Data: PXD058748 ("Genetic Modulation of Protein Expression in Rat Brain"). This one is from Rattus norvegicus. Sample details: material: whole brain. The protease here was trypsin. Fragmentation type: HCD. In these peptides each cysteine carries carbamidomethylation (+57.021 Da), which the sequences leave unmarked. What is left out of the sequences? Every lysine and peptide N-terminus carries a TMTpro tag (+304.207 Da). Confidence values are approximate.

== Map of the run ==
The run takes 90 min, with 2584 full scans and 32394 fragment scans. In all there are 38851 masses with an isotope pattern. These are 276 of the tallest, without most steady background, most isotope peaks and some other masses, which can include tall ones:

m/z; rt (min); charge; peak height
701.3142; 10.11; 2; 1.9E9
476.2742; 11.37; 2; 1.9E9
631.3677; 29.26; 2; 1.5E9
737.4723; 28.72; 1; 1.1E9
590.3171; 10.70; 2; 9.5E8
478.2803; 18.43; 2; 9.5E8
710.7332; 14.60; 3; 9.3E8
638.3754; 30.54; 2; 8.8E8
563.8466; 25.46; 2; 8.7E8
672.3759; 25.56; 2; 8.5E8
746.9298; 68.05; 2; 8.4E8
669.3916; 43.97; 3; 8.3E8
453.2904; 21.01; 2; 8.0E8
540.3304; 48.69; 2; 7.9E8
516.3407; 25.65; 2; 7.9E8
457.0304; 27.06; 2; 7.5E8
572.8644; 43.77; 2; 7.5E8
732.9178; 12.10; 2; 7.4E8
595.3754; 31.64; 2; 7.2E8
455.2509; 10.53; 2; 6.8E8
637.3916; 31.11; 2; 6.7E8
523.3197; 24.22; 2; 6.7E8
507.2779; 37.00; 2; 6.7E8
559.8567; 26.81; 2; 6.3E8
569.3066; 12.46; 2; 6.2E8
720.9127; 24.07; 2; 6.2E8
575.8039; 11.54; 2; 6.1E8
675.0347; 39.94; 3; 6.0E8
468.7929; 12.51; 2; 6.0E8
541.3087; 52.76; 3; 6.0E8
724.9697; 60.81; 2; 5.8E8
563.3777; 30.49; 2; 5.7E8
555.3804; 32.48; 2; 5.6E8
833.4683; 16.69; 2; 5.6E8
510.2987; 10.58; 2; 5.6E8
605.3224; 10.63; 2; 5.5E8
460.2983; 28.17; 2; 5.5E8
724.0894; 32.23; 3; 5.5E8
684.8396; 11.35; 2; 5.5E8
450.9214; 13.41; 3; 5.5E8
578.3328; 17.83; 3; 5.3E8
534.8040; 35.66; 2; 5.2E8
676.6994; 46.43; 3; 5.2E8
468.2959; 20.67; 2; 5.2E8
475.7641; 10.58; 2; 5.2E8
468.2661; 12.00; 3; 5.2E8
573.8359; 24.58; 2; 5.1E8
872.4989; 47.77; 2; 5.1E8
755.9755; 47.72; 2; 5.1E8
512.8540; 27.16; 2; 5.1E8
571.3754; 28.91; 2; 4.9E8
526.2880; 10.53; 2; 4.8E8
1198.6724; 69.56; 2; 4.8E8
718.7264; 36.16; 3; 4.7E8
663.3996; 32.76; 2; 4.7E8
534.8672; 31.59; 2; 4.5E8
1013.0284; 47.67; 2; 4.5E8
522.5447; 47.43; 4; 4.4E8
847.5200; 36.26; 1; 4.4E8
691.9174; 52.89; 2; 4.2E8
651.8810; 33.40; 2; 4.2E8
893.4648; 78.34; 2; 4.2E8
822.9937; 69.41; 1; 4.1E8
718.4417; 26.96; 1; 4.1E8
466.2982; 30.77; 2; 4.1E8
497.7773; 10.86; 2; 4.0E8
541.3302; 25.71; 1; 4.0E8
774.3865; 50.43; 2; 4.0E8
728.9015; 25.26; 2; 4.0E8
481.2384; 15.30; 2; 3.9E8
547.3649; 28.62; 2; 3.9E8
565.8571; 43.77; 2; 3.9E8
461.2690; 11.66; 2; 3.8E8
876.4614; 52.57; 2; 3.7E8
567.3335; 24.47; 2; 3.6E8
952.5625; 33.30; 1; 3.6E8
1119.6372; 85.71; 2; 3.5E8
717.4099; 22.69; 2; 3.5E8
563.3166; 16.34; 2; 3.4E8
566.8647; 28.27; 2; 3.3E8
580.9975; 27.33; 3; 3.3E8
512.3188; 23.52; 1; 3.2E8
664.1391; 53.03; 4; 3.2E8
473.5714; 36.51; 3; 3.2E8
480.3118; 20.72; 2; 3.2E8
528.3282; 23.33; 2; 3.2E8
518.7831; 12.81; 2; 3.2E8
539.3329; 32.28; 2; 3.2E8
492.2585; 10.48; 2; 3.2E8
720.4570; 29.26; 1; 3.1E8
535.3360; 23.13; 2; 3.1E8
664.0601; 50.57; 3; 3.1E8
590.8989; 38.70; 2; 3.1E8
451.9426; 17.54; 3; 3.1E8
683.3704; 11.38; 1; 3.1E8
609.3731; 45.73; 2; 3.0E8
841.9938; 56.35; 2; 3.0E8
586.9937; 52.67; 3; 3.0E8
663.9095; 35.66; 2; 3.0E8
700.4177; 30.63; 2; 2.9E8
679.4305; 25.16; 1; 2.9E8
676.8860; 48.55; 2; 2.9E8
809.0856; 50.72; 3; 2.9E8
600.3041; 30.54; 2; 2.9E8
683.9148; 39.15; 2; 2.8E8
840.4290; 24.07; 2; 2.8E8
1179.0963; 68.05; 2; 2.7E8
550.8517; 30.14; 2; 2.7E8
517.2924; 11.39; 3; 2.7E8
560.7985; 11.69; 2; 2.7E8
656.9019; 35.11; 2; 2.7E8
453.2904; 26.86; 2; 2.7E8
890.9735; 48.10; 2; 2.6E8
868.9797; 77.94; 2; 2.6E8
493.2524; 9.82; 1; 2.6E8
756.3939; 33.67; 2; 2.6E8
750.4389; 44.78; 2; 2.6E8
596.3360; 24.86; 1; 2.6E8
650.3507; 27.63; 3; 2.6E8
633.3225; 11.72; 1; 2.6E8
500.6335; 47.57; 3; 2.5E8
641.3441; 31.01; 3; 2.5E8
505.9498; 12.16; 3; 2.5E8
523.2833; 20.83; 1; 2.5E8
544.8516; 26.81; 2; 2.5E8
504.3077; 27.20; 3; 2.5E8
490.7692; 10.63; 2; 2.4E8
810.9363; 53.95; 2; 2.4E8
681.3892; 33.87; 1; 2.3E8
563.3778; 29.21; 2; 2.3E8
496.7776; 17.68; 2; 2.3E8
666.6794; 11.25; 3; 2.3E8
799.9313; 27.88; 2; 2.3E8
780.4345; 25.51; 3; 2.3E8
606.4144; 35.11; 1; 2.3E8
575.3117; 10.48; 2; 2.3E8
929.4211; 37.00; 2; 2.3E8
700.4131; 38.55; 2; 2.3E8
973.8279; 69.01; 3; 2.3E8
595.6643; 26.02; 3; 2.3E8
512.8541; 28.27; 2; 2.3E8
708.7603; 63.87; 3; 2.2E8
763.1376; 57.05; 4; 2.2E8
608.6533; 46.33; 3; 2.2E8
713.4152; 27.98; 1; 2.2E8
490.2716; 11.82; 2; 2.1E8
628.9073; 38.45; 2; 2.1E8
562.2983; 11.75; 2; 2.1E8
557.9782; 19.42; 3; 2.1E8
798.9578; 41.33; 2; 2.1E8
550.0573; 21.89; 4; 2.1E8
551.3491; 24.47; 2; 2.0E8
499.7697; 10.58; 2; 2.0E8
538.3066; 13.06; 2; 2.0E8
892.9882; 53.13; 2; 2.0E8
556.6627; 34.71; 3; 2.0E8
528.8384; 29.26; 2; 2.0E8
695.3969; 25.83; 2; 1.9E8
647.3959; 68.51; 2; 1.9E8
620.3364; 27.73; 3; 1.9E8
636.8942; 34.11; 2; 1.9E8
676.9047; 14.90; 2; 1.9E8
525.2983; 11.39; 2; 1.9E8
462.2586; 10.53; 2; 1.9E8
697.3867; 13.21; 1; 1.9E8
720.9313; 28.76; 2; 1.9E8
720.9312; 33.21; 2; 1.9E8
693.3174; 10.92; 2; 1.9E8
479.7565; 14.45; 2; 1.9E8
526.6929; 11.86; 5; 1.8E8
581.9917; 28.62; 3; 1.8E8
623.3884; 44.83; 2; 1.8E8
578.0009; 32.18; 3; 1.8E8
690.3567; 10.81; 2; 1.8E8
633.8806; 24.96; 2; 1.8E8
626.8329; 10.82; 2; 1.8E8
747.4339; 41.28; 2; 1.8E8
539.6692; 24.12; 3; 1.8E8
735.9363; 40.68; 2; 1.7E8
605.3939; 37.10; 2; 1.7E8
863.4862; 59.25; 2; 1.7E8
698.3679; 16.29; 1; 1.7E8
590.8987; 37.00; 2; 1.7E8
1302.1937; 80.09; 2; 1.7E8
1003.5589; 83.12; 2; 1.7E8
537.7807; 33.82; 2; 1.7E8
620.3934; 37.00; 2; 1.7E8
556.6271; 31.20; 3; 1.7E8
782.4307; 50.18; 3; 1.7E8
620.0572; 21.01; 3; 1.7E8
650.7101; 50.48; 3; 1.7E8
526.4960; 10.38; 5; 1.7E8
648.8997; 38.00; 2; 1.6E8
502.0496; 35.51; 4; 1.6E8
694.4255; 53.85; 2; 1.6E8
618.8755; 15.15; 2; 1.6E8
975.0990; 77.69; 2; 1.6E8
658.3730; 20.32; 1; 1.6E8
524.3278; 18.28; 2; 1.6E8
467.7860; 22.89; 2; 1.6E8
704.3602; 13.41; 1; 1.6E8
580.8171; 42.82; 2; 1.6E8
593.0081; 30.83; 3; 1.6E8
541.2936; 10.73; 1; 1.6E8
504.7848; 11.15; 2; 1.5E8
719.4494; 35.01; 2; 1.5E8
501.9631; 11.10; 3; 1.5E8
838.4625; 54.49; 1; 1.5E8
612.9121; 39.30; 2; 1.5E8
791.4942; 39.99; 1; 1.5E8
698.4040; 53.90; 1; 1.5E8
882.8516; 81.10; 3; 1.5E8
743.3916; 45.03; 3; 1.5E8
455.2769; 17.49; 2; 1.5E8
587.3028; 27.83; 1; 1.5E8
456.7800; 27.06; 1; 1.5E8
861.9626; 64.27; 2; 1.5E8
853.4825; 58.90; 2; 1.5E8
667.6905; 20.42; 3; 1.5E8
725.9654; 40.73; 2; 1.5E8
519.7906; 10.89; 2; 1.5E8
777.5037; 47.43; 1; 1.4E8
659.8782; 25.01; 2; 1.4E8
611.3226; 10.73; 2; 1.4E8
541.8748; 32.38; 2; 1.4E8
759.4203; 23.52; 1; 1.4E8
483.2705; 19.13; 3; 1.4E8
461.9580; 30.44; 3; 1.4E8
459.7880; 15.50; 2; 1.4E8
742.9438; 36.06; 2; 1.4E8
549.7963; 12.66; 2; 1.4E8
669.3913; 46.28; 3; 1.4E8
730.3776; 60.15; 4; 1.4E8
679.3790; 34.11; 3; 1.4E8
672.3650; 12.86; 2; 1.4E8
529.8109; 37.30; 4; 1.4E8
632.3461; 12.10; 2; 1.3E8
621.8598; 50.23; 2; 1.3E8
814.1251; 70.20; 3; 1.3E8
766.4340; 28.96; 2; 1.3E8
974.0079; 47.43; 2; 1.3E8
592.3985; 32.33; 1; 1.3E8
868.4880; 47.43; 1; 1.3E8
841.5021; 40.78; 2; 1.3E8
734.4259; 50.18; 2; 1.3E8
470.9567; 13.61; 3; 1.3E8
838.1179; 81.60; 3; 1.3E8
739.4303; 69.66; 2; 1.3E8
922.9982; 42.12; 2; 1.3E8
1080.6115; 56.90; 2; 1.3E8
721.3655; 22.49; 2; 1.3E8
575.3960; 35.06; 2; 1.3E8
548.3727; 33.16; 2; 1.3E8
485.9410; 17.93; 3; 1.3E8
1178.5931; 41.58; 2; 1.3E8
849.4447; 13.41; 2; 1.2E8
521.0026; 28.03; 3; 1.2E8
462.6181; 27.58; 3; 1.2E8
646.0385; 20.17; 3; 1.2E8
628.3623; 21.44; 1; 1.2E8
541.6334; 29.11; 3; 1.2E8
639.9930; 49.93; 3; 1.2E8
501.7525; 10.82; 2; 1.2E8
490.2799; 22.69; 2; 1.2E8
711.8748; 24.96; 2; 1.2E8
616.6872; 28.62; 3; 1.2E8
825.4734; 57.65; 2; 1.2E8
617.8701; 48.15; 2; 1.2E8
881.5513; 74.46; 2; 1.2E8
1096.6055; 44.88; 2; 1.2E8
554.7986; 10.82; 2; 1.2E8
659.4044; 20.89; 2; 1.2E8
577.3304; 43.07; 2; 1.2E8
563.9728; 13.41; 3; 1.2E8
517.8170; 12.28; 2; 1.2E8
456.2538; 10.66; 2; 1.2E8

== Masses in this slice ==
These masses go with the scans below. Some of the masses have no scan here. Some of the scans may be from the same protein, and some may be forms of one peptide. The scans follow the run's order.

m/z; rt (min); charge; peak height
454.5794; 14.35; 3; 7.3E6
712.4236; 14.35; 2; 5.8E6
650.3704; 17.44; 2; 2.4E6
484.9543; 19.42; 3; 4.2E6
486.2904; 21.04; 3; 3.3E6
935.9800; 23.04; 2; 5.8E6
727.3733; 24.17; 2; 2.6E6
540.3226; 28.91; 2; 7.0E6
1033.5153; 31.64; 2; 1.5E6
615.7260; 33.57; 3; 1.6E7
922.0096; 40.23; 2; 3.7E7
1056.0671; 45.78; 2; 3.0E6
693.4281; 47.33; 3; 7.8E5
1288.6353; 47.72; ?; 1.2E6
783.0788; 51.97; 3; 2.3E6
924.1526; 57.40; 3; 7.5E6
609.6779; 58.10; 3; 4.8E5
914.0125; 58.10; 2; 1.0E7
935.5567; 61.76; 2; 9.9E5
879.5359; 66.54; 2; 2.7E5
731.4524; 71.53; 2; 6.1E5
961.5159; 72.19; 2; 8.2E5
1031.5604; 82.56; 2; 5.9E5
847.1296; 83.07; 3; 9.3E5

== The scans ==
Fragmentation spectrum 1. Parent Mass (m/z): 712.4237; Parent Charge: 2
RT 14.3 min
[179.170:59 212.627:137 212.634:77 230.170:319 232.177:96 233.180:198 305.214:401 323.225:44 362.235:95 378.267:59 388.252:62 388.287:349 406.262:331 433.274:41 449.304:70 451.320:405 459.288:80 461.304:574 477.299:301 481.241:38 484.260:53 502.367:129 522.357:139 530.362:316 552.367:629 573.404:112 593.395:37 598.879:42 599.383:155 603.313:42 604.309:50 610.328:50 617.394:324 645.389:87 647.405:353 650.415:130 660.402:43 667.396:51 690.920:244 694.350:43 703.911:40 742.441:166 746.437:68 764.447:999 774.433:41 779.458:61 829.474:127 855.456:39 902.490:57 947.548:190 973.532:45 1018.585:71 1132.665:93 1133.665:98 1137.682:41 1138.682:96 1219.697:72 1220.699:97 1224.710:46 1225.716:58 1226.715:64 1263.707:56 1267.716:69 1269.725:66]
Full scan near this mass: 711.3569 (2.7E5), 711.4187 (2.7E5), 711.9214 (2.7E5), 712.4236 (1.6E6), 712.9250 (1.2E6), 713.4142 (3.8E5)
What it could be:
1. TAPAEGAAK: 0.99
Peak annotations:
m/z 451.32: y1
m/z 305.21: tag ion
m/z 406.26: b1
m/z 617.39: a4
m/z 477.30: b2
m/z 947.55: y7
m/z 522.36: y2
m/z 650.42: y4
m/z 645.39: b4
m/z 459.29: b2-H2O
m/z 1018.59: y8
m/z 449.30: a2
m/z 746.44: a5
m/z 779.46: y5
m/z 378.27: a1
m/z 902.49: b7
m/z 973.53: b8
m/z 774.43: b5
m/z 703.91: p-NH3²⁺
m/z 593.40: y3

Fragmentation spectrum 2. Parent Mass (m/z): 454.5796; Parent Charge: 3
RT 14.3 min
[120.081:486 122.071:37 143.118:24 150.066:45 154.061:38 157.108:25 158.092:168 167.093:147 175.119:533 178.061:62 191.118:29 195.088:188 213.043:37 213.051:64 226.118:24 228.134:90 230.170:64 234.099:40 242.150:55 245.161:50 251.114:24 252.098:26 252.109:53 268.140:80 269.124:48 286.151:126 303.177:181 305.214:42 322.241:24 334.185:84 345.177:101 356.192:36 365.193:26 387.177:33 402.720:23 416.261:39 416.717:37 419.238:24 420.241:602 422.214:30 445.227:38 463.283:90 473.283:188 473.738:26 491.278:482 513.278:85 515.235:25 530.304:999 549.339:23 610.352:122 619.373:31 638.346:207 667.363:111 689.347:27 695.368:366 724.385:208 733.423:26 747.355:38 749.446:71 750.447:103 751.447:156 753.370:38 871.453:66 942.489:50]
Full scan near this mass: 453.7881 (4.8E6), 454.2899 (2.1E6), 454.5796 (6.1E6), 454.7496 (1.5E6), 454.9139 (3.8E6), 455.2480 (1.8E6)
What it could be:
1. DAFGHGGLQR: 0.99
Peak annotations:
m/z 530.30: y5
m/z 420.24: b1
m/z 175.12: y1
m/z 120.08: F immonium
m/z 491.28: b2
m/z 695.37: b4
m/z 724.39: y7
m/z 638.35: b3
m/z 195.09: int GH
m/z 473.28: y4
m/z 303.18: y2
m/z 158.09: y1-NH3
m/z 167.09: int GH-CO
m/z 286.15: y2-NH3
m/z 610.35: a3
m/z 667.36: y6
m/z 463.28: a2
m/z 228.13: int GGL
m/z 513.28: y5-NH3
m/z 334.19: y6²⁺
m/z 871.45: y8
m/z 242.15: int LQ
m/z 252.11: int GHG
m/z 942.49: y9
m/z 305.21: tag ion
m/z 416.26: y3
m/z 445.23: b6²⁺
m/z 416.72: b5²⁺
m/z 356.19: int GGLQ
m/z 473.74: b7²⁺
m/z 365.19: int HGGL
m/z 157.11: y1-H2O

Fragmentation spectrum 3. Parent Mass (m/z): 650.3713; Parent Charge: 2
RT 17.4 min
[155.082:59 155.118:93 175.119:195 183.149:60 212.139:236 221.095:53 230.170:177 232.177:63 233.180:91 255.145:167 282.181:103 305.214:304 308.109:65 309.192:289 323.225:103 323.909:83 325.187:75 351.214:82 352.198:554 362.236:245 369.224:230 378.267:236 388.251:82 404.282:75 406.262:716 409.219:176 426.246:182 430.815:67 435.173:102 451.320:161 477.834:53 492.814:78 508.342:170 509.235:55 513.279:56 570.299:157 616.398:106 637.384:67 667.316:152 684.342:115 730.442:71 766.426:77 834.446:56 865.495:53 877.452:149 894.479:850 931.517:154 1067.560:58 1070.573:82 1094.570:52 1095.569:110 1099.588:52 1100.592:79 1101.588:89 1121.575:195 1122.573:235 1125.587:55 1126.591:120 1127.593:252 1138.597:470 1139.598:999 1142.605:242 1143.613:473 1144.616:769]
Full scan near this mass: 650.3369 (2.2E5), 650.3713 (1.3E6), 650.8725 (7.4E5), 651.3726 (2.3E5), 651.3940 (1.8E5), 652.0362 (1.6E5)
What it could be:
1. TPLNGSGPPR: 0.99
Peak annotations:
m/z 894.48: y9
m/z 406.26: b1
m/z 352.20: y3-NH3
m/z 305.21: tag ion
m/z 378.27: a1
m/z 369.22: y3
m/z 175.12: y1
m/z 426.25: y4
m/z 409.22: y4-NH3
m/z 255.15: y2-NH3
m/z 570.30: y6
m/z 931.52: b7
m/z 667.32: y7-NH3
m/z 877.45: y9-NH3
m/z 684.34: y7
m/z 616.40: b3
m/z 351.21: y3-H2O
m/z 325.19: int PLN
m/z 730.44: b4
m/z 513.28: y5

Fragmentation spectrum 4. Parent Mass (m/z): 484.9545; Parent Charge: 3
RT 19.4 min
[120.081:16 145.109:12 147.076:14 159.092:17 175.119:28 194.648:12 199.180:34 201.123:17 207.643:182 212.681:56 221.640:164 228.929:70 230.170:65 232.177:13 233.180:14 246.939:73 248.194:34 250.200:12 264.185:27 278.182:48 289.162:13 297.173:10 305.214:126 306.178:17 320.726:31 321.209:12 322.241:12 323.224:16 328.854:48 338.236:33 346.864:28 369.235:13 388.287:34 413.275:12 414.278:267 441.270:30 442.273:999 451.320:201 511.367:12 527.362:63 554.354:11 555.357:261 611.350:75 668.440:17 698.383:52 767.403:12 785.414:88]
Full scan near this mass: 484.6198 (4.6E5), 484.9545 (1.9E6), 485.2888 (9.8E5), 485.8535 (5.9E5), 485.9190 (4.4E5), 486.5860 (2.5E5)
What it could be:
1. HLISSCK: 0.99
Peak annotations:
m/z 442.27: b1
m/z 414.28: a1
m/z 555.36: b2
m/z 451.32: y1
m/z 221.64: b1²⁺
m/z 305.21: tag ion
m/z 785.41: y4
m/z 611.35: y2
m/z 527.36: a2
m/z 698.38: y3
m/z 278.18: b2²⁺
m/z 306.18: y2²⁺
m/z 201.12: int IS
m/z 668.44: b3
m/z 369.24: b4-H2O²⁺
m/z 767.40: y4-H2O

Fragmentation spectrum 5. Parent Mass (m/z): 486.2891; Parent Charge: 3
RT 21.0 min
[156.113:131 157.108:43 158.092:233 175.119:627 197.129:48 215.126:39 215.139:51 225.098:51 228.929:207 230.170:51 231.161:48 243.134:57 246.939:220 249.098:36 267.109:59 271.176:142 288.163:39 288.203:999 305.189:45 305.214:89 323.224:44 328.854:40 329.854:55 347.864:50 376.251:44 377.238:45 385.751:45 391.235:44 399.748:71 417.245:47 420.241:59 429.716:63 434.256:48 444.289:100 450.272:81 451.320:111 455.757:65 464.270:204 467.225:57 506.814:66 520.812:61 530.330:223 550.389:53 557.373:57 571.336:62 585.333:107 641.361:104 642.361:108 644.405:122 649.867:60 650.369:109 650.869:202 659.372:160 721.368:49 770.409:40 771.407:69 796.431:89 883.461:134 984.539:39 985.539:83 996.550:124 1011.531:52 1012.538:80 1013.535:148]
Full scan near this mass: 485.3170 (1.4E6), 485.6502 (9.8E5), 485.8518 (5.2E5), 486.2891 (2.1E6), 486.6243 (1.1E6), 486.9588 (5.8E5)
What it could be:
1. RLSHELELR: 0.99
Peak annotations:
m/z 288.20: y2
m/z 175.12: y1
m/z 158.09: y1-NH3
m/z 530.33: y4
m/z 464.27: b5²⁺
m/z 659.37: y5
m/z 271.18: y2-NH3
m/z 883.46: y7
m/z 996.55: y8
m/z 644.41: b3-NH3
m/z 585.33: b7²⁺
m/z 641.36: y5-H2O
m/z 305.21: tag ion
m/z 796.43: y6
m/z 399.75: b4²⁺
m/z 455.76: b5-NH3²⁺
m/z 520.81: b6²⁺
m/z 267.11: int HE
m/z 467.23: int LSHE
m/z 557.37: b2-NH3
m/z 243.13: int EL
m/z 225.10: int SH
m/z 215.14: int EL-CO
m/z 231.16: b1²⁺
m/z 417.25: y3
m/z 391.24: b4-NH3²⁺
m/z 157.11: y1-H2O
m/z 249.10: int HE-H2O

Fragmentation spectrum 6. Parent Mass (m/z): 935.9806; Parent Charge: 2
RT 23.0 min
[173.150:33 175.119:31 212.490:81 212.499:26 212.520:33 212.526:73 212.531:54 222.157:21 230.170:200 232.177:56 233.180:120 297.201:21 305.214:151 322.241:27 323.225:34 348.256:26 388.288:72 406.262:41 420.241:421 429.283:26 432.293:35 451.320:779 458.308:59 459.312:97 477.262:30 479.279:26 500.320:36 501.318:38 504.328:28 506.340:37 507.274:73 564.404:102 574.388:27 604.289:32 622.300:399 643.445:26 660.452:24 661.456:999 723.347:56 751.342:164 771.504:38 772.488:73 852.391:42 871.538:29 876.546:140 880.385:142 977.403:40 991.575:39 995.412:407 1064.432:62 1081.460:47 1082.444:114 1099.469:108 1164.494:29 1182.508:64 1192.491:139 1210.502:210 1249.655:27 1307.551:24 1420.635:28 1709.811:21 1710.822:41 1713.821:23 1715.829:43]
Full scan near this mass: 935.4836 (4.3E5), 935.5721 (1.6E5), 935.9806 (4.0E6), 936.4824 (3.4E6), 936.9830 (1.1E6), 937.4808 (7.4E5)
What it could be:
1. DSDEEDSQPLK: 0.99
Peak annotations:
m/z 661.46: y3
m/z 451.32: y1
m/z 420.24: b1
m/z 995.41: b6
m/z 622.30: b3
m/z 1210.50: b8
m/z 751.34: b4
m/z 305.21: tag ion
m/z 880.39: b5
m/z 876.55: y5
m/z 1192.49: b8-H2O
m/z 1082.44: b7
m/z 564.40: y2
m/z 772.49: y4-NH3
m/z 507.27: b2
m/z 1182.51: a8
m/z 1064.43: b7-H2O
m/z 723.35: a4
m/z 852.39: a5
m/z 977.40: b6-H2O
m/z 991.58: y6
m/z 771.50: y4-H2O
m/z 604.29: b3-H2O
m/z 1420.64: b10
m/z 1249.66: y8
m/z 479.28: a2
m/z 643.45: y3-H2O
m/z 1307.55: b9

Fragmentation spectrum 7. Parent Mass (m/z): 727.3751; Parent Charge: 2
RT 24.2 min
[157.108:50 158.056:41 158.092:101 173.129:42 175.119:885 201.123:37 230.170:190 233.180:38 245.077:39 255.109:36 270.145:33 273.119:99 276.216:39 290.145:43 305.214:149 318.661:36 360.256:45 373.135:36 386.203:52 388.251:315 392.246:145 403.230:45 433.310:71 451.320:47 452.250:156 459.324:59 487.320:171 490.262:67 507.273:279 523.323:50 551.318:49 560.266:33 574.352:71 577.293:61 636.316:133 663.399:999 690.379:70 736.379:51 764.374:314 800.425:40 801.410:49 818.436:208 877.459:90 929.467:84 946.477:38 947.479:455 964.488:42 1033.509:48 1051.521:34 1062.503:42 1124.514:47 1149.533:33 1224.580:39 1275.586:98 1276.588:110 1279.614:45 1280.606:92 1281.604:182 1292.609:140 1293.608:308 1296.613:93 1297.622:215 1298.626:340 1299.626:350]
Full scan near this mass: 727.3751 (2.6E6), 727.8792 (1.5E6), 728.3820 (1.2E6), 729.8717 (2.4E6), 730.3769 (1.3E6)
What it could be:
1. SDEQLSSLDR: 0.99
Peak annotations:
m/z 175.12: y1
m/z 947.48: y8
m/z 764.37: b4
m/z 507.27: b2
m/z 818.44: y7
m/z 305.21: tag ion
m/z 392.25: b1
m/z 636.32: b3
m/z 158.09: y1-NH3
m/z 273.12: y2-NH3
m/z 877.46: b5
m/z 929.47: y8-H2O
m/z 690.38: y6
m/z 490.26: y4
m/z 577.29: y5
m/z 386.20: y3-NH3
m/z 736.38: a4
m/z 157.11: y1-H2O
m/z 801.41: y7-NH3
m/z 1033.51: b7-H2O
m/z 403.23: y3
m/z 290.15: y2
m/z 173.13: int LS-CO
m/z 964.49: b6
m/z 1062.50: y9
m/z 800.43: y7-H2O
m/z 245.08: int DE
m/z 946.48: b6-H2O
m/z 201.12: int LS
m/z 373.14: int DEQ
m/z 1051.52: b7
m/z 560.27: y5-NH3

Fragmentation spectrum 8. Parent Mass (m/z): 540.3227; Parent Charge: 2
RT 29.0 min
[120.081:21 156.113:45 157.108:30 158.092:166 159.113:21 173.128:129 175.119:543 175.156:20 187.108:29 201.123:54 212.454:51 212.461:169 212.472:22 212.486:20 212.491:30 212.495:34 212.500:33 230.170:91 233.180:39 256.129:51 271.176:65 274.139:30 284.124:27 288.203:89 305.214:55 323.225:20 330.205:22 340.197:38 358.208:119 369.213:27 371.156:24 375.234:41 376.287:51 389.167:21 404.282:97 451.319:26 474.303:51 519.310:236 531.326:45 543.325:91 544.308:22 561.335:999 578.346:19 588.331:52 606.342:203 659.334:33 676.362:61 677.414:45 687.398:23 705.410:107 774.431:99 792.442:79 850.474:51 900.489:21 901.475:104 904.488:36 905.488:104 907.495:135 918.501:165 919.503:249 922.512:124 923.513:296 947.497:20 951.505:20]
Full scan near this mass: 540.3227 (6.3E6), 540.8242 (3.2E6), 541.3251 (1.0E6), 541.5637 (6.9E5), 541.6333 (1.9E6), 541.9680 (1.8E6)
What it could be:
1. VDSVSLR: 0.99
Peak annotations:
m/z 561.34: y5
m/z 175.12: y1
m/z 519.31: b2
m/z 606.34: b3
m/z 158.09: y1-NH3
m/z 173.13: int SL-CO
m/z 358.21: y3-NH3
m/z 705.41: b4
m/z 774.43: b5-H2O
m/z 404.28: b1
m/z 543.33: y5-H2O
m/z 288.20: y2
m/z 792.44: b5
m/z 271.18: y2-NH3
m/z 676.36: y6
m/z 305.21: tag ion
m/z 201.12: int SL
m/z 588.33: b3-H2O
m/z 474.30: y4
m/z 376.29: a1
m/z 256.13: int SVS-H2O
m/z 677.41: a4
m/z 375.23: y3
m/z 659.33: y6-NH3
m/z 157.11: y1-H2O
m/z 274.14: int SVS
m/z 187.11: int SV
m/z 687.40: b4-H2O
m/z 544.31: y5-NH3
m/z 389.17: int DSVS
m/z 159.11: int SV-CO
m/z 578.35: a3

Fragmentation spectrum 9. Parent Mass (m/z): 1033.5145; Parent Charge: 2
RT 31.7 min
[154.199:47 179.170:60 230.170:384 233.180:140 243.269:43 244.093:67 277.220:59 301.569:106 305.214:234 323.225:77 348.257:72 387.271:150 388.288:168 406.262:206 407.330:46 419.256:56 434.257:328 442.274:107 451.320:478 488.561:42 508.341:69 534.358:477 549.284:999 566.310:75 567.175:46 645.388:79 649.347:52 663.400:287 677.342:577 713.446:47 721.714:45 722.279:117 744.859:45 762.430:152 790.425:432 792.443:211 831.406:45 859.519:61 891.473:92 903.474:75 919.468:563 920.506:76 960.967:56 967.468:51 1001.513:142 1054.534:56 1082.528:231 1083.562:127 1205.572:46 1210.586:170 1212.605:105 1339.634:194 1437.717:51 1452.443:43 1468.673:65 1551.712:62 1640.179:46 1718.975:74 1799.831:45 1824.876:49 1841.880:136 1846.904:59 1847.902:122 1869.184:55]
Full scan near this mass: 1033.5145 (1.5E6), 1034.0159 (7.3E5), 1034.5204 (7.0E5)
What it could be:
1. EDQLEYQEEM[+15.9949]K: 0.99
Peak annotations:
m/z 549.28: b2
m/z 677.34: b3
m/z 919.47: b5
m/z 451.32: y1
m/z 534.36: y2-CH4SO
m/z 790.43: b4
m/z 434.26: b1
m/z 663.40: y3-CH4SO
m/z 305.21: tag ion
m/z 1082.53: b6
m/z 792.44: y4-CH4SO
m/z 406.26: a1
m/z 1339.63: b8
m/z 1210.59: b7
m/z 762.43: a4
m/z 1001.51: p-CH4SO²⁺
m/z 1083.56: y6-CH4SO
m/z 1212.61: y7-CH4SO
m/z 891.47: a5
m/z 920.51: y5-CH4SO
m/z 244.09: int DQ
m/z 1468.67: b9
m/z 1551.71: b10-CH4SO
m/z 1054.53: a6
m/z 649.35: a3
m/z 967.47: y5-NH3

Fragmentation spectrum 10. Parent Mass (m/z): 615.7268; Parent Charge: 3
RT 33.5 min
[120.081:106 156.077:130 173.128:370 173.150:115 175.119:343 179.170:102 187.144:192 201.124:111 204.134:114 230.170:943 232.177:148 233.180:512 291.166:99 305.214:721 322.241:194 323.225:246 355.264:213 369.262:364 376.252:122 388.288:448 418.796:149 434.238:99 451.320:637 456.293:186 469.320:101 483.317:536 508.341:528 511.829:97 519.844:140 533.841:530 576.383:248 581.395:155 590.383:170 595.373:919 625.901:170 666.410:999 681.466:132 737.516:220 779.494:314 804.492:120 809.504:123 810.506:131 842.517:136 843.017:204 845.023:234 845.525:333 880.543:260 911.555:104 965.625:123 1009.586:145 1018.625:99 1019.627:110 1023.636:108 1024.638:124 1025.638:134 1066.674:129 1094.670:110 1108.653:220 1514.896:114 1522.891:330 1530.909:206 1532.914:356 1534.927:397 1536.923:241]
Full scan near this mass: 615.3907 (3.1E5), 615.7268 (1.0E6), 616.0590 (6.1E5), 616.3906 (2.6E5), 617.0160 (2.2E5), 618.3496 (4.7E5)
What it could be:
1. KVETIASGK: 0.99
Peak annotations:
m/z 666.41: y4
m/z 595.37: y3
m/z 305.21: tag ion
m/z 451.32: y1
m/z 483.32: b3²⁺
m/z 533.84: b4²⁺
m/z 508.34: y2
m/z 369.26: b1²⁺
m/z 779.49: y5
m/z 880.54: y6
m/z 737.52: b1
m/z 1108.65: y8
m/z 625.90: b6²⁺
m/z 590.38: b5²⁺
m/z 418.80: b2²⁺
m/z 1009.59: y7
m/z 1066.67: b4
m/z 965.63: b3

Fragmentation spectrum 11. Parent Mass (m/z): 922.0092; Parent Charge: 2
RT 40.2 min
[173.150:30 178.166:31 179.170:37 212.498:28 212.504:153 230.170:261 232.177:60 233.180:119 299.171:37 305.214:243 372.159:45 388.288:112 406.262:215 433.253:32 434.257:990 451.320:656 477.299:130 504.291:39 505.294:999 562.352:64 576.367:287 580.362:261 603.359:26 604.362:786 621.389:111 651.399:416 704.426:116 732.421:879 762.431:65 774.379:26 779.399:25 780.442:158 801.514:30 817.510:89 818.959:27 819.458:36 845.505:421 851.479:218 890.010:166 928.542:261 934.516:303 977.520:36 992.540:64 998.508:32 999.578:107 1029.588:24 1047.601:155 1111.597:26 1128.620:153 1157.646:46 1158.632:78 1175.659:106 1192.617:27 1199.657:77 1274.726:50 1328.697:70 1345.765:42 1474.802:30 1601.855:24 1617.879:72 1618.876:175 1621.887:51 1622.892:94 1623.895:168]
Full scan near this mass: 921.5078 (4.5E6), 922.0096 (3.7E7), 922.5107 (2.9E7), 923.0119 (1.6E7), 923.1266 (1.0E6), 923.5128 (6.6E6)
What it could be:
1. EAVQLM[+15.9949]AEAEK: 0.99
Peak annotations:
m/z 505.29: b2
m/z 434.26: b1
m/z 732.42: b4
m/z 604.36: b3
m/z 451.32: y1
m/z 845.51: b5
m/z 651.40: y3
m/z 934.52: y6-CH4SO
m/z 576.37: a3
m/z 580.36: y2
m/z 928.54: b6-CH4SO
m/z 305.21: tag ion
m/z 851.48: y5
m/z 406.26: a1
m/z 890.01: p-CH4SO²⁺
m/z 780.44: y4
m/z 1047.60: y7-CH4SO
m/z 1128.62: b8-CH4SO
m/z 477.30: a2
m/z 704.43: a4
m/z 999.58: b7-CH4SO
m/z 1175.66: y8-CH4SO
m/z 817.51: a5
m/z 1199.66: b9-CH4SO
m/z 1328.70: b10-CH4SO
m/z 762.43: y4-H2O
m/z 562.35: y2-H2O
m/z 992.54: b6
m/z 1274.73: y9-CH4SO
m/z 1345.77: y10-CH4SO
m/z 299.17: int AVQ
m/z 998.51: y6
m/z 1192.62: b8
m/z 1111.60: y7

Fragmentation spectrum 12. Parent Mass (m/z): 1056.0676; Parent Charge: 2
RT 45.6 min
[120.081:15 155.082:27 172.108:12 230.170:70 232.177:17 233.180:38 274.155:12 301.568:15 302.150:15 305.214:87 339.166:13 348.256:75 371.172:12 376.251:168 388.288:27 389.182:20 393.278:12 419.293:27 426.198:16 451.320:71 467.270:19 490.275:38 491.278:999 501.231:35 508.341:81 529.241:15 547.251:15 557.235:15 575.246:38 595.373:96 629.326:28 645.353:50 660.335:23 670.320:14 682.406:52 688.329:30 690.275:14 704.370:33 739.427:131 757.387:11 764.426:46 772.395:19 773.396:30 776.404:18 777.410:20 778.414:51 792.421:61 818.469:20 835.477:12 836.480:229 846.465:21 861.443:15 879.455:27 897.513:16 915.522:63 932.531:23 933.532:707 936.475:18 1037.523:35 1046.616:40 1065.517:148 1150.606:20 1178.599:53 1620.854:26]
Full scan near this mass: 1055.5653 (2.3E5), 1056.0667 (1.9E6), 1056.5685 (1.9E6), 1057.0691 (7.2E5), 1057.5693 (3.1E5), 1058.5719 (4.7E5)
What it could be:
1. ADPGFSGELPPGSSGK: 0.99
Peak annotations:
m/z 491.28: b2
m/z 933.53: y7
m/z 836.48: y6
m/z 376.25: b1
m/z 1065.52: b8
m/z 739.43: y5
m/z 595.37: y3
m/z 305.21: tag ion
m/z 508.34: y2
m/z 348.26: a1
m/z 451.32: y1
m/z 915.52: y7-H2O
m/z 792.42: b5
m/z 1178.60: b9
m/z 682.41: y4
m/z 645.35: b4
m/z 764.43: a5
m/z 1046.62: y8
m/z 575.25: int PGFSGE
m/z 1037.52: a8
m/z 155.08: int PG
m/z 879.46: b6
m/z 1620.85: y14
m/z 1150.61: a9
m/z 818.47: y6-H2O
m/z 389.18: int PGFS
m/z 936.48: b7
m/z 426.20: int PPGSS
m/z 861.44: b6-H2O
m/z 120.08: F immonium
m/z 302.15: int PGF
m/z 339.17: int PPGS

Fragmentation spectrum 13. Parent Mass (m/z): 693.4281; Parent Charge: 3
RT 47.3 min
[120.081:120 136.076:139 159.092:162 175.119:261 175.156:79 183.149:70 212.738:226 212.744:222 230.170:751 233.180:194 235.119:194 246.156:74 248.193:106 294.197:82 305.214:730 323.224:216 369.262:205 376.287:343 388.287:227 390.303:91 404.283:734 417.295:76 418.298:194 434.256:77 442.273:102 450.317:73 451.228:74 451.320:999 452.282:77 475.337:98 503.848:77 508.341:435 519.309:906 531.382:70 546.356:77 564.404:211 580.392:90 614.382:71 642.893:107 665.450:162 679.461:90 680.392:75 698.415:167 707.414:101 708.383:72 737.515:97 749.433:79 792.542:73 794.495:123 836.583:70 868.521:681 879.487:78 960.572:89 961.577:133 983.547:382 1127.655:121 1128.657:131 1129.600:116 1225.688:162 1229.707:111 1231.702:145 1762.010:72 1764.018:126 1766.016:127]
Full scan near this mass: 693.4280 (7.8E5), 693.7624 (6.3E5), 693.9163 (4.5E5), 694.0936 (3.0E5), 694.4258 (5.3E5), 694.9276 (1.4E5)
What it could be:
1. KVLGYDETIK: 0.99
Peak annotations:
m/z 451.32: y1
m/z 305.21: tag ion
m/z 564.40: y2
m/z 369.26: b1²⁺
m/z 698.42: b7-H2O²⁺
m/z 665.45: y3
m/z 136.08: Y immonium
m/z 794.50: y4
m/z 1129.60: y7
m/z 642.89: b6²⁺
m/z 707.41: b7²⁺
m/z 475.34: b3²⁺
m/z 737.52: b1
m/z 503.85: b4²⁺
m/z 836.58: b2

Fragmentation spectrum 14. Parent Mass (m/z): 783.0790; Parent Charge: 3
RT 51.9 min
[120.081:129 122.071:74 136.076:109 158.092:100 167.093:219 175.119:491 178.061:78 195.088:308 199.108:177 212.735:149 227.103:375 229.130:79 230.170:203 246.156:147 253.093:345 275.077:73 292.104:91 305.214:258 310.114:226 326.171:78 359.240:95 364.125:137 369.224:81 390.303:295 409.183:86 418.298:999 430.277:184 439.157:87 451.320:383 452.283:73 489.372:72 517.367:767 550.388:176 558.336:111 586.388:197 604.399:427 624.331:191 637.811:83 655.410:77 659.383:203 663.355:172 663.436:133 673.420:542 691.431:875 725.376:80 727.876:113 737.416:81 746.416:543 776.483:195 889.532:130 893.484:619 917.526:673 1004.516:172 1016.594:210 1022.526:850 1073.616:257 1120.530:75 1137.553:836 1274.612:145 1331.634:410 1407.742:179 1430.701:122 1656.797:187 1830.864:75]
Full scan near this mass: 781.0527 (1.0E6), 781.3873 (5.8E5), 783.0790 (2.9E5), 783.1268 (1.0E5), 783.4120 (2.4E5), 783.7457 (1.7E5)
What it could be:
1. LVSSPEVGHDEFSTQALAR: 0.99
Peak annotations:
m/z 418.30: b1
m/z 691.43: b4
m/z 1022.53: y9
m/z 1137.55: y10
m/z 517.37: b2
m/z 917.53: b6
m/z 893.48: y8
m/z 746.42: y7
m/z 673.42: b4-H2O
m/z 175.12: y1
m/z 604.40: b3
m/z 1331.63: y12
m/z 227.10: int PE
m/z 253.09: int HD
m/z 195.09: int GH
m/z 390.30: a1
m/z 305.21: tag ion
m/z 1073.62: b8
m/z 310.11: int GHD
m/z 167.09: int GH-CO
m/z 1016.59: b7
m/z 659.38: y6
m/z 586.39: b3-H2O
m/z 1656.80: y15
m/z 430.28: y4
m/z 199.11: int PE-CO
m/z 1004.52: y9-H2O
m/z 663.36: b10²⁺
m/z 246.16: y2
m/z 1274.61: y11
m/z 663.44: a4
m/z 889.53: a6
m/z 120.08: F immonium
m/z 1430.70: y13
m/z 727.88: b11²⁺
m/z 558.34: y5
m/z 158.09: y1-NH3
m/z 359.24: y3
m/z 439.16: int GHDE
m/z 409.18: int VGHD
m/z 637.81: y11²⁺
m/z 229.13: y2-NH3
m/z 326.17: int PEV
m/z 1120.53: y10-NH3
m/z 1830.86: y17
m/z 489.37: a2

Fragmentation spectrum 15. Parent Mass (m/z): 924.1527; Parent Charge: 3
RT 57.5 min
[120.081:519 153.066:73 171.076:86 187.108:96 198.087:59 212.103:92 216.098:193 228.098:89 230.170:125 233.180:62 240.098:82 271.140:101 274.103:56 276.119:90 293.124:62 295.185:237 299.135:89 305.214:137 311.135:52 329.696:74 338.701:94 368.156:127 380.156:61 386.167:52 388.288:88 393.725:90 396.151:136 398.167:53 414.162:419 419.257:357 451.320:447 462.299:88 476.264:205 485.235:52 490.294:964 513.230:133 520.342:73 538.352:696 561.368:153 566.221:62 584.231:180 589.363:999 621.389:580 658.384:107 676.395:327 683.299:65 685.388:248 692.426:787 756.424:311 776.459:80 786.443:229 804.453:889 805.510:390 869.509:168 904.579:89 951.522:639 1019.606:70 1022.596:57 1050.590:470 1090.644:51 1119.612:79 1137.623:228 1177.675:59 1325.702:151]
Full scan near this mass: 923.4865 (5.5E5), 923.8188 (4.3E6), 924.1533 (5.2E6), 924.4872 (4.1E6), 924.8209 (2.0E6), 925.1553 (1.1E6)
What it could be:
1. NAVSQFVSSM[+15.9949]SASADVLAM[+15.9949]SK: 0.90
Peak annotations:
m/z 589.36: b3
m/z 490.29: b2
m/z 804.45: b5
m/z 692.43: y4-CH4SO
m/z 538.35: y2
m/z 951.52: b6
m/z 621.39: y3-CH4SO
m/z 120.08: F immonium
m/z 1050.59: b7
m/z 451.32: y1
m/z 805.51: y5-CH4SO
m/z 419.26: b1
m/z 676.40: b4
m/z 756.42: y4
m/z 685.39: y3
m/z 786.44: b5-H2O
m/z 1137.62: b8
m/z 216.10: int SQ
m/z 869.51: y5
m/z 561.37: a3
m/z 305.21: tag ion
m/z 658.38: b4-H2O
m/z 187.11: int VS
m/z 904.58: y6-CH4SO
m/z 462.30: a2
m/z 776.46: a5
m/z 1119.61: b8-H2O
m/z 520.34: y2-H2O
m/z 1019.61: y7-CH4SO
m/z 198.09: int SQ-H2O
m/z 1177.68: y9-CH4SO
m/z 1022.60: a7
m/z 274.10: int SAD
m/z 1090.64: y8-CH4SO

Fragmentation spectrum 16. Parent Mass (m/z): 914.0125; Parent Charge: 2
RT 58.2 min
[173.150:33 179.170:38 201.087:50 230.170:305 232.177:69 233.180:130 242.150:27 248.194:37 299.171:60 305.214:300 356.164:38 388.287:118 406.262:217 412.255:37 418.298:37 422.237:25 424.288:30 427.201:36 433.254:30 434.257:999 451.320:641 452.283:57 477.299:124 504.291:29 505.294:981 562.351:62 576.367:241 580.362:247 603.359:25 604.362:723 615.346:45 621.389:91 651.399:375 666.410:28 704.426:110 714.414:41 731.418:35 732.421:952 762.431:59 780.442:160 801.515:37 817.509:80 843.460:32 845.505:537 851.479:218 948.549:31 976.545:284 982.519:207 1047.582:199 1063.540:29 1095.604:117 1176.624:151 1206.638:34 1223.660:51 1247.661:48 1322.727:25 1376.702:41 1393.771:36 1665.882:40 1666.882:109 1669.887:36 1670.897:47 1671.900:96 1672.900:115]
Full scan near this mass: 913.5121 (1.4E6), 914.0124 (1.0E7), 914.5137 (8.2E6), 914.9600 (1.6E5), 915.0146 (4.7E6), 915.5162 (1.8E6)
Relative to scan 11, this peptide measures about 15.99 Da lighter. Recurring here: scan 11's b3, b4, b5, y1, y2, y3, y4 and y5. Shifted by that mass: that scan's b6 to 976.55, b8 to 1176.62, y6 to 982.52, y7 to 1095.60.
What it could be:
1. EAVQLMAEAEK: 0.99
Peak annotations:
m/z 434.26: b1
m/z 505.29: b2
m/z 732.42: b4
m/z 604.36: b3
m/z 451.32: y1
m/z 845.51: b5
m/z 651.40: y3
m/z 305.21: tag ion
m/z 976.55: b6
m/z 580.36: y2
m/z 576.37: a3
m/z 851.48: y5
m/z 406.26: a1
m/z 982.52: y6
m/z 1047.58: b7
m/z 780.44: y4
m/z 1176.62: b8
m/z 477.30: a2
m/z 1095.60: y7
m/z 704.43: a4
m/z 817.51: a5
m/z 562.35: y2-H2O
m/z 299.17: int AVQ
m/z 762.43: y4-H2O
m/z 1223.66: y8
m/z 201.09: int AE
m/z 1247.66: b9
m/z 1376.70: b10
m/z 714.41: b4-H2O
m/z 412.26: int AVQL
m/z 1393.77: y10
m/z 1206.64: y8-NH3
m/z 948.55: a6
m/z 242.15: int QL
m/z 1322.73: y9

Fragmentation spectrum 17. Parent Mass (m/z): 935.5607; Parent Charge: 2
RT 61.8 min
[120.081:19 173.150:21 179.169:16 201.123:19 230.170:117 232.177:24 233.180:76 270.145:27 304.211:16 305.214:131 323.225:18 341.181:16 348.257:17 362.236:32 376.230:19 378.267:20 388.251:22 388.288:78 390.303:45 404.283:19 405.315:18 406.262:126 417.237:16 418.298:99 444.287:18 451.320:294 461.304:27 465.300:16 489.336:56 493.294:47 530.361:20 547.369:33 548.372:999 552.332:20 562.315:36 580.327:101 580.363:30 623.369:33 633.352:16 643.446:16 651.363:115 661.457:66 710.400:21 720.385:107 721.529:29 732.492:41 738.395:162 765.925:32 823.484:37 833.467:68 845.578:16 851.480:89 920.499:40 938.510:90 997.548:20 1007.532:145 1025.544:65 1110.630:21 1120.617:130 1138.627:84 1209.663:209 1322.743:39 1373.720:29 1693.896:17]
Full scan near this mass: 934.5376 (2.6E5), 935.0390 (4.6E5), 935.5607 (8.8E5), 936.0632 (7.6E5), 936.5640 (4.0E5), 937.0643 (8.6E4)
What it could be:
1. TSSASLSSLALPK: 0.99
Peak annotations:
m/z 548.37: y2
m/z 451.32: y1
m/z 1209.66: b10
m/z 738.40: b5
m/z 1007.53: b8-H2O
m/z 305.21: tag ion
m/z 1120.62: b9-H2O
m/z 406.26: b1
m/z 651.36: b4
m/z 720.39: b5-H2O
m/z 580.33: b3
m/z 938.51: b7
m/z 851.48: b6
m/z 1138.63: b9
m/z 833.47: b6-H2O
m/z 661.46: y3
m/z 1025.54: b8
m/z 493.29: b2
m/z 732.49: y4
m/z 920.50: b7-H2O
m/z 1322.74: b11
m/z 823.48: a6
m/z 562.32: b3-H2O
m/z 623.37: a4
m/z 1110.63: a9
m/z 710.40: a5
m/z 530.36: y2-H2O
m/z 552.33: a3
m/z 378.27: a1
m/z 997.55: a8
m/z 201.12: int SL
m/z 643.45: y3-H2O
m/z 633.35: b4-H2O
m/z 845.58: y5
m/z 465.30: a2

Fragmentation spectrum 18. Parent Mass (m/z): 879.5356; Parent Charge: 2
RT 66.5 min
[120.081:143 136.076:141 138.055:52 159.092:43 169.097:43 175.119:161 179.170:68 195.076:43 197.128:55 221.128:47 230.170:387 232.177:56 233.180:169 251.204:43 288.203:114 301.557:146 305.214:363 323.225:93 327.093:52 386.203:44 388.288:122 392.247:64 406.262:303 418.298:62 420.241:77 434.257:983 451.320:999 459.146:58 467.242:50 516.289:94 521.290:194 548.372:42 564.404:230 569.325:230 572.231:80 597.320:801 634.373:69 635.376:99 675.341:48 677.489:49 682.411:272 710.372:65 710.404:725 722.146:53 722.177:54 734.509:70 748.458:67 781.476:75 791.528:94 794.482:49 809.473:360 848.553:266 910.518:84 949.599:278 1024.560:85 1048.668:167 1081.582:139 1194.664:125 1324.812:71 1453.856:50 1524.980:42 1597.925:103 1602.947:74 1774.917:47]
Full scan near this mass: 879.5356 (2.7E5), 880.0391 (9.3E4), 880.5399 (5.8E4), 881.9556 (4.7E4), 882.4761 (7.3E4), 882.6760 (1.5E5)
What it could be:
1. EYIVTGGGLLK: 0.99
Peak annotations:
m/z 451.32: y1
m/z 434.26: b1
m/z 597.32: b2
m/z 710.40: b3
m/z 305.21: tag ion
m/z 809.47: b4
m/z 406.26: a1
m/z 949.60: y7
m/z 682.41: a3
m/z 848.55: y6
m/z 564.40: y2
m/z 569.33: a2
m/z 1048.67: y8
m/z 136.08: Y immonium
m/z 1081.58: b8
m/z 1194.66: b9
m/z 791.53: y5
m/z 1024.56: b7
m/z 910.52: b5
m/z 781.48: a4
m/z 1324.81: y10
m/z 734.51: y4
m/z 677.49: y3

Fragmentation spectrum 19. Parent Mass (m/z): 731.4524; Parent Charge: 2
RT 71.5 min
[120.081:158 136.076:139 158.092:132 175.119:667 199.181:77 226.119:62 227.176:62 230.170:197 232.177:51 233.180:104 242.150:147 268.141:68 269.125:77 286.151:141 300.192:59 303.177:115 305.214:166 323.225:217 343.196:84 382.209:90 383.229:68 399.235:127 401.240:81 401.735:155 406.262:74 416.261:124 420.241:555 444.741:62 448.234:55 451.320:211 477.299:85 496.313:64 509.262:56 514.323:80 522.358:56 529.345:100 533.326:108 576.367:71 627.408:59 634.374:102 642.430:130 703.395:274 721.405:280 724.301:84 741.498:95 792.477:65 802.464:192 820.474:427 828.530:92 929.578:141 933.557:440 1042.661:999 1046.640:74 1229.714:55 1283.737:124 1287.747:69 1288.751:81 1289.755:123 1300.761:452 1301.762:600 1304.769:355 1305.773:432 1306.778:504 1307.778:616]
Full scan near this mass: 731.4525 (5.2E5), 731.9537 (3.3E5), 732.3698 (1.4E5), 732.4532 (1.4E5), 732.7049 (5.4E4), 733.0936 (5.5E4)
What it could be:
1. DLTSVLILQR: 0.99
Peak annotations:
m/z 1042.66: y9
m/z 175.12: y1
m/z 420.24: b1
m/z 933.56: b6
m/z 820.47: b5
m/z 721.41: b4
m/z 703.40: b4-H2O
m/z 802.46: b5-H2O
m/z 305.21: tag ion
m/z 242.15: int LQ
m/z 929.58: y8
m/z 286.15: y2-NH3
m/z 158.09: y1-NH3
m/z 642.43: y5
m/z 399.24: y3-NH3
m/z 416.26: y3
m/z 303.18: y2
m/z 533.33: b2
m/z 634.37: b3
m/z 529.35: y4
m/z 741.50: y6
m/z 828.53: y7
m/z 401.24: int LTSV
m/z 199.18: int LI-CO
m/z 1046.64: b7
m/z 792.48: a5
m/z 227.18: int LI
m/z 300.19: int SVL

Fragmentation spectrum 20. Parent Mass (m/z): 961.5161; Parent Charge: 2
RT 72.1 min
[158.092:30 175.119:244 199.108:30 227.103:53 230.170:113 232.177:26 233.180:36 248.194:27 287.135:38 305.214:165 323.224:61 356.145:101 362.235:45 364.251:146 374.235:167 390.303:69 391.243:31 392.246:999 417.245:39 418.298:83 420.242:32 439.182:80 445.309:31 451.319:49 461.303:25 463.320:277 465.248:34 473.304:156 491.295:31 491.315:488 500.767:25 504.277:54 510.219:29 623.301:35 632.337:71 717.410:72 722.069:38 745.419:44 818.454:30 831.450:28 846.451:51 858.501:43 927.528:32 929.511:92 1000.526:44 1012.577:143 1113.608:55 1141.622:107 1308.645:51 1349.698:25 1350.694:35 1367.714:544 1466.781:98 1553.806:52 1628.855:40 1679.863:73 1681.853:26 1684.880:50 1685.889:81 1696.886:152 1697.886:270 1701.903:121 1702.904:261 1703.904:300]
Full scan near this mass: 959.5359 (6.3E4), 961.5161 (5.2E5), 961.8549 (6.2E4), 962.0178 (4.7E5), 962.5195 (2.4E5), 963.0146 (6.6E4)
What it could be:
1. SVPEEM[+15.9949]ALLQSLER: 0.99
Peak annotations:
m/z 392.25: b1
m/z 1367.71: y12-CH4SO
m/z 491.32: b2
m/z 463.32: a2
m/z 175.12: y1
m/z 305.21: tag ion
m/z 473.30: b2-H2O
m/z 364.25: a1
m/z 1012.58: y9-CH4SO
m/z 1141.62: y10-CH4SO
m/z 356.15: int PEE
m/z 1466.78: y13-CH4SO
m/z 929.51: p-CH4SO²⁺
m/z 717.41: b4
m/z 632.34: y5
m/z 1113.61: b8-CH4SO
m/z 504.28: y4
m/z 846.45: b5
m/z 1000.53: b7-CH4SO
m/z 745.42: y6
m/z 858.50: y7
m/z 417.25: y3
m/z 287.14: y2-NH3
m/z 818.45: a5
m/z 158.09: y1-NH3

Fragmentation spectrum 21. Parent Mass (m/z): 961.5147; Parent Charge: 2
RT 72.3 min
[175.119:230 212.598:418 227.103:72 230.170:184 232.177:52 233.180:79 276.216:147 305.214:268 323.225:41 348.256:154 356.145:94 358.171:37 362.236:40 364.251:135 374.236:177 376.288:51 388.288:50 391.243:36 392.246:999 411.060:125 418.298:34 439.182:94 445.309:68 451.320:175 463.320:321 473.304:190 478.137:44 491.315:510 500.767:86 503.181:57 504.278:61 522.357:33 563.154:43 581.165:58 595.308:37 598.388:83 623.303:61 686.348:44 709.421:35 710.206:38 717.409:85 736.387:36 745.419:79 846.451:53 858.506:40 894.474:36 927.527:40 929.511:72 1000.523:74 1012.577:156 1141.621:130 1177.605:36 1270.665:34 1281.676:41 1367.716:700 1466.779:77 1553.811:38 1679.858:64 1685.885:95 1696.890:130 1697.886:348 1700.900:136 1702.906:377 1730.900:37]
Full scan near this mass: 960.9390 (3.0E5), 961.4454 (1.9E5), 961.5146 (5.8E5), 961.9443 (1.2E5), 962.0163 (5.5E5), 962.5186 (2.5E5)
Same precursor as scan 20 and at about the same time. Recurring here: scan 20's b1, b2, b4, b5, y1, y4, y6 and y7.
What it could be:
1. SVPEEM[+15.9949]ALLQSLER: 0.99
Peak annotations:
m/z 392.25: b1
m/z 1367.72: y12-CH4SO
m/z 491.32: b2
m/z 463.32: a2
m/z 305.21: tag ion
m/z 175.12: y1
m/z 473.30: b2-H2O
m/z 1012.58: y9-CH4SO
m/z 364.25: a1
m/z 1141.62: y10-CH4SO
m/z 356.15: int PEE
m/z 717.41: b4
m/z 745.42: y6
m/z 1466.78: y13-CH4SO
m/z 1000.52: b7-CH4SO
m/z 929.51: p-CH4SO²⁺
m/z 504.28: y4
m/z 503.18: int PEEM[+15.9949]
m/z 846.45: b5
m/z 858.51: y7
m/z 1177.61: b8
m/z 1270.67: y11-CH4SO

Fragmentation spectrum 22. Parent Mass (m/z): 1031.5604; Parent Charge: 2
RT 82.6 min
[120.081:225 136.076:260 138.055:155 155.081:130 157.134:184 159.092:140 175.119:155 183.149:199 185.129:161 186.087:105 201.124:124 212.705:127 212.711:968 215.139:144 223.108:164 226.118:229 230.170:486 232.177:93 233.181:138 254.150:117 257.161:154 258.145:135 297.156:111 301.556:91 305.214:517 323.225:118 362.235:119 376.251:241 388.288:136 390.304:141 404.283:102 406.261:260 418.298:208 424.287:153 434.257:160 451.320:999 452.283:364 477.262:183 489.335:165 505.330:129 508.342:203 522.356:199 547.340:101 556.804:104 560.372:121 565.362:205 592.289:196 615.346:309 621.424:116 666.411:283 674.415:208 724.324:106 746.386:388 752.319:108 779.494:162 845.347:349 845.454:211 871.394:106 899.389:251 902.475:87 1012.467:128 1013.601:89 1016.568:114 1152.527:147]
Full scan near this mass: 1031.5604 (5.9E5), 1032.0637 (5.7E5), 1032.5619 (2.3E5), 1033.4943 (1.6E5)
What it could be:
1. GDDCFLGTLLTGGK: 0.99
Peak annotations:
m/z 451.32: y1
m/z 305.21: tag ion
m/z 666.41: y4
m/z 899.39: b5
m/z 120.08: F immonium
m/z 565.36: y3
m/z 508.34: y2
m/z 592.29: b3
m/z 477.26: b2
m/z 779.49: y5
m/z 1152.53: b8-H2O
m/z 1012.47: b6
m/z 362.24: b1
m/z 752.32: b4
m/z 724.32: a4
m/z 871.39: a5

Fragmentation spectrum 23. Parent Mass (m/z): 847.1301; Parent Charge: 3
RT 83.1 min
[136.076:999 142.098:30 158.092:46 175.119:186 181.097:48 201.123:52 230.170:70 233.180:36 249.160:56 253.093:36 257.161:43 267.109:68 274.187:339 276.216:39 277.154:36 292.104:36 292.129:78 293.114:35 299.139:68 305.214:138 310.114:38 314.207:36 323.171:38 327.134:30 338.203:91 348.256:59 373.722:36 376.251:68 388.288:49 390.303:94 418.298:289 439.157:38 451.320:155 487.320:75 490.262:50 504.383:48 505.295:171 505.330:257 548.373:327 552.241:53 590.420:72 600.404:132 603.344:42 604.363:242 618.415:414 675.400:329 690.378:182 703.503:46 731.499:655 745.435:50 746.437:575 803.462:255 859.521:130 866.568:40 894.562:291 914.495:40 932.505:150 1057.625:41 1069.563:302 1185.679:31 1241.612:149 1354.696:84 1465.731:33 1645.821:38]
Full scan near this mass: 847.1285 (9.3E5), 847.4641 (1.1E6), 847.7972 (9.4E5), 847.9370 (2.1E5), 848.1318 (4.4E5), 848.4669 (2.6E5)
What it could be:
1. ISILYYQLGDHELSLSEVR: 0.99
Peak annotations:
m/z 136.08: Y immonium
m/z 731.50: b4
m/z 618.42: b3
m/z 274.19: y2
m/z 1069.56: y9
m/z 894.56: b5
m/z 418.30: b1
m/z 505.33: b2
m/z 803.46: y7
m/z 175.12: y1
m/z 690.38: y6
m/z 932.51: y8
m/z 1241.61: y11
m/z 305.21: tag ion
m/z 600.40: b3-H2O
m/z 390.30: a1
m/z 1354.70: y12
m/z 292.13: int YQ
m/z 487.32: b2-H2O
m/z 590.42: a3
m/z 299.14: int YY-CO
m/z 267.11: int HE
m/z 249.16: int LY-CO
m/z 201.12: int SI
m/z 490.26: y4
m/z 158.09: y1-NH3
m/z 703.50: a4
m/z 257.16: y2-NH3
m/z 603.34: y5
m/z 1057.63: b6
m/z 914.50: y8-H2O
m/z 866.57: a5
m/z 310.11: int GDH
m/z 439.16: int GDHE
m/z 1645.82: y14
m/z 253.09: int DH
m/z 277.15: int LY
m/z 314.21: int SIL
m/z 1465.73: y13-NH3
m/z 1185.68: b7
m/z 327.13: int YY

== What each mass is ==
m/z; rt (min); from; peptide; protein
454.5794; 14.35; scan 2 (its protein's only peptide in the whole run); DAFGHGGLQR; Elfn1 (rests on one peptide)
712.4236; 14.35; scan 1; TAPAEGAAK; Gprin1
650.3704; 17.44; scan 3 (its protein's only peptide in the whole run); TPLNGSGPPR; Eml2 (rests on one peptide)
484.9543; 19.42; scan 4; HLISSCK; Sorbs2
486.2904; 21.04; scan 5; RLSHELELR; Sptbn2
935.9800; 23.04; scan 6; DSDEEDSQPLK; Dock9
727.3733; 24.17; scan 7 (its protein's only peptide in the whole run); SDEQLSSLDR; Rapgef1 (rests on one peptide)
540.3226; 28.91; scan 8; VDSVSLR; Gprin1
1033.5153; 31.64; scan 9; EDQLEYQEEM[+15.9949]K; Dock9
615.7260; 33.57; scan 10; KVETIASGK; Gprin1
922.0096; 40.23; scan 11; EAVQLM[+15.9949]AEAEK; Napb
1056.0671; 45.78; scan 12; ADPGFSGELPPGSSGK; Gprin1
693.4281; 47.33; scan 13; KVLGYDETIK; Pakap
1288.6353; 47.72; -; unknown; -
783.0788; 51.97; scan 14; LVSSPEVGHDEFSTQALAR; Sptbn2
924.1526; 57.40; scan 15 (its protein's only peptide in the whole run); NAVSQFVSSM[+15.9949]SASADVLAM[+15.9949]SK; Uqcrfs1 (rests on one peptide)
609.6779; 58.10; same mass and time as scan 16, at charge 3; EAVQLMAEAEK; Napb
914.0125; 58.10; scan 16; EAVQLMAEAEK; Napb
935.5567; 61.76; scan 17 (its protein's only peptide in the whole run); TSSASLSSLALPK; Treacher Collins Franceschetti syndrome 1, homolog (Predicted), isoform CRA_a (A6IXE0) (rests on one peptide)
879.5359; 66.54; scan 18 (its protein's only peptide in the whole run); EYIVTGGGLLK; Parp14 (rests on one peptide)
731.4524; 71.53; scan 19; DLTSVLILQR; Spectrin beta chain (A6HCB4)
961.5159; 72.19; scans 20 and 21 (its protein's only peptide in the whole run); SVPEEM[+15.9949]ALLQSLER; Lrrc40 (rests on one peptide)
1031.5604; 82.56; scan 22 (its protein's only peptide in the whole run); GDDCFLGTLLTGGK; Dnaaf9 (rests on one peptide)
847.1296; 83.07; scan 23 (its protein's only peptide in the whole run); ISILYYQLGDHELSLSEVR; Dnajc3 (rests on one peptide)

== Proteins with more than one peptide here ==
- Scans 1, 8, 10 and 12: 4 peptides of G protein-regulated inducer of neurite outgrowth 1 (Gprin1, A0A8I6AJM0). These scans cover residues 187-195, 233-248, 343-349 and 879-887 of its 914 residues.
- Scans 5 and 14: 2 peptides of Spectrin beta chain, non-erythrocytic 2 (Sptbn2, Q9QWN8). These scans cover residues 769-787 and 1572-1580 of its 2388 residues.
- Scans 6 and 9: 2 peptides of Dedicator of cytokinesis 9 (Dock9, F1LSM8). These scans cover residues 669-679 and 2049-2059 of its 2116 residues.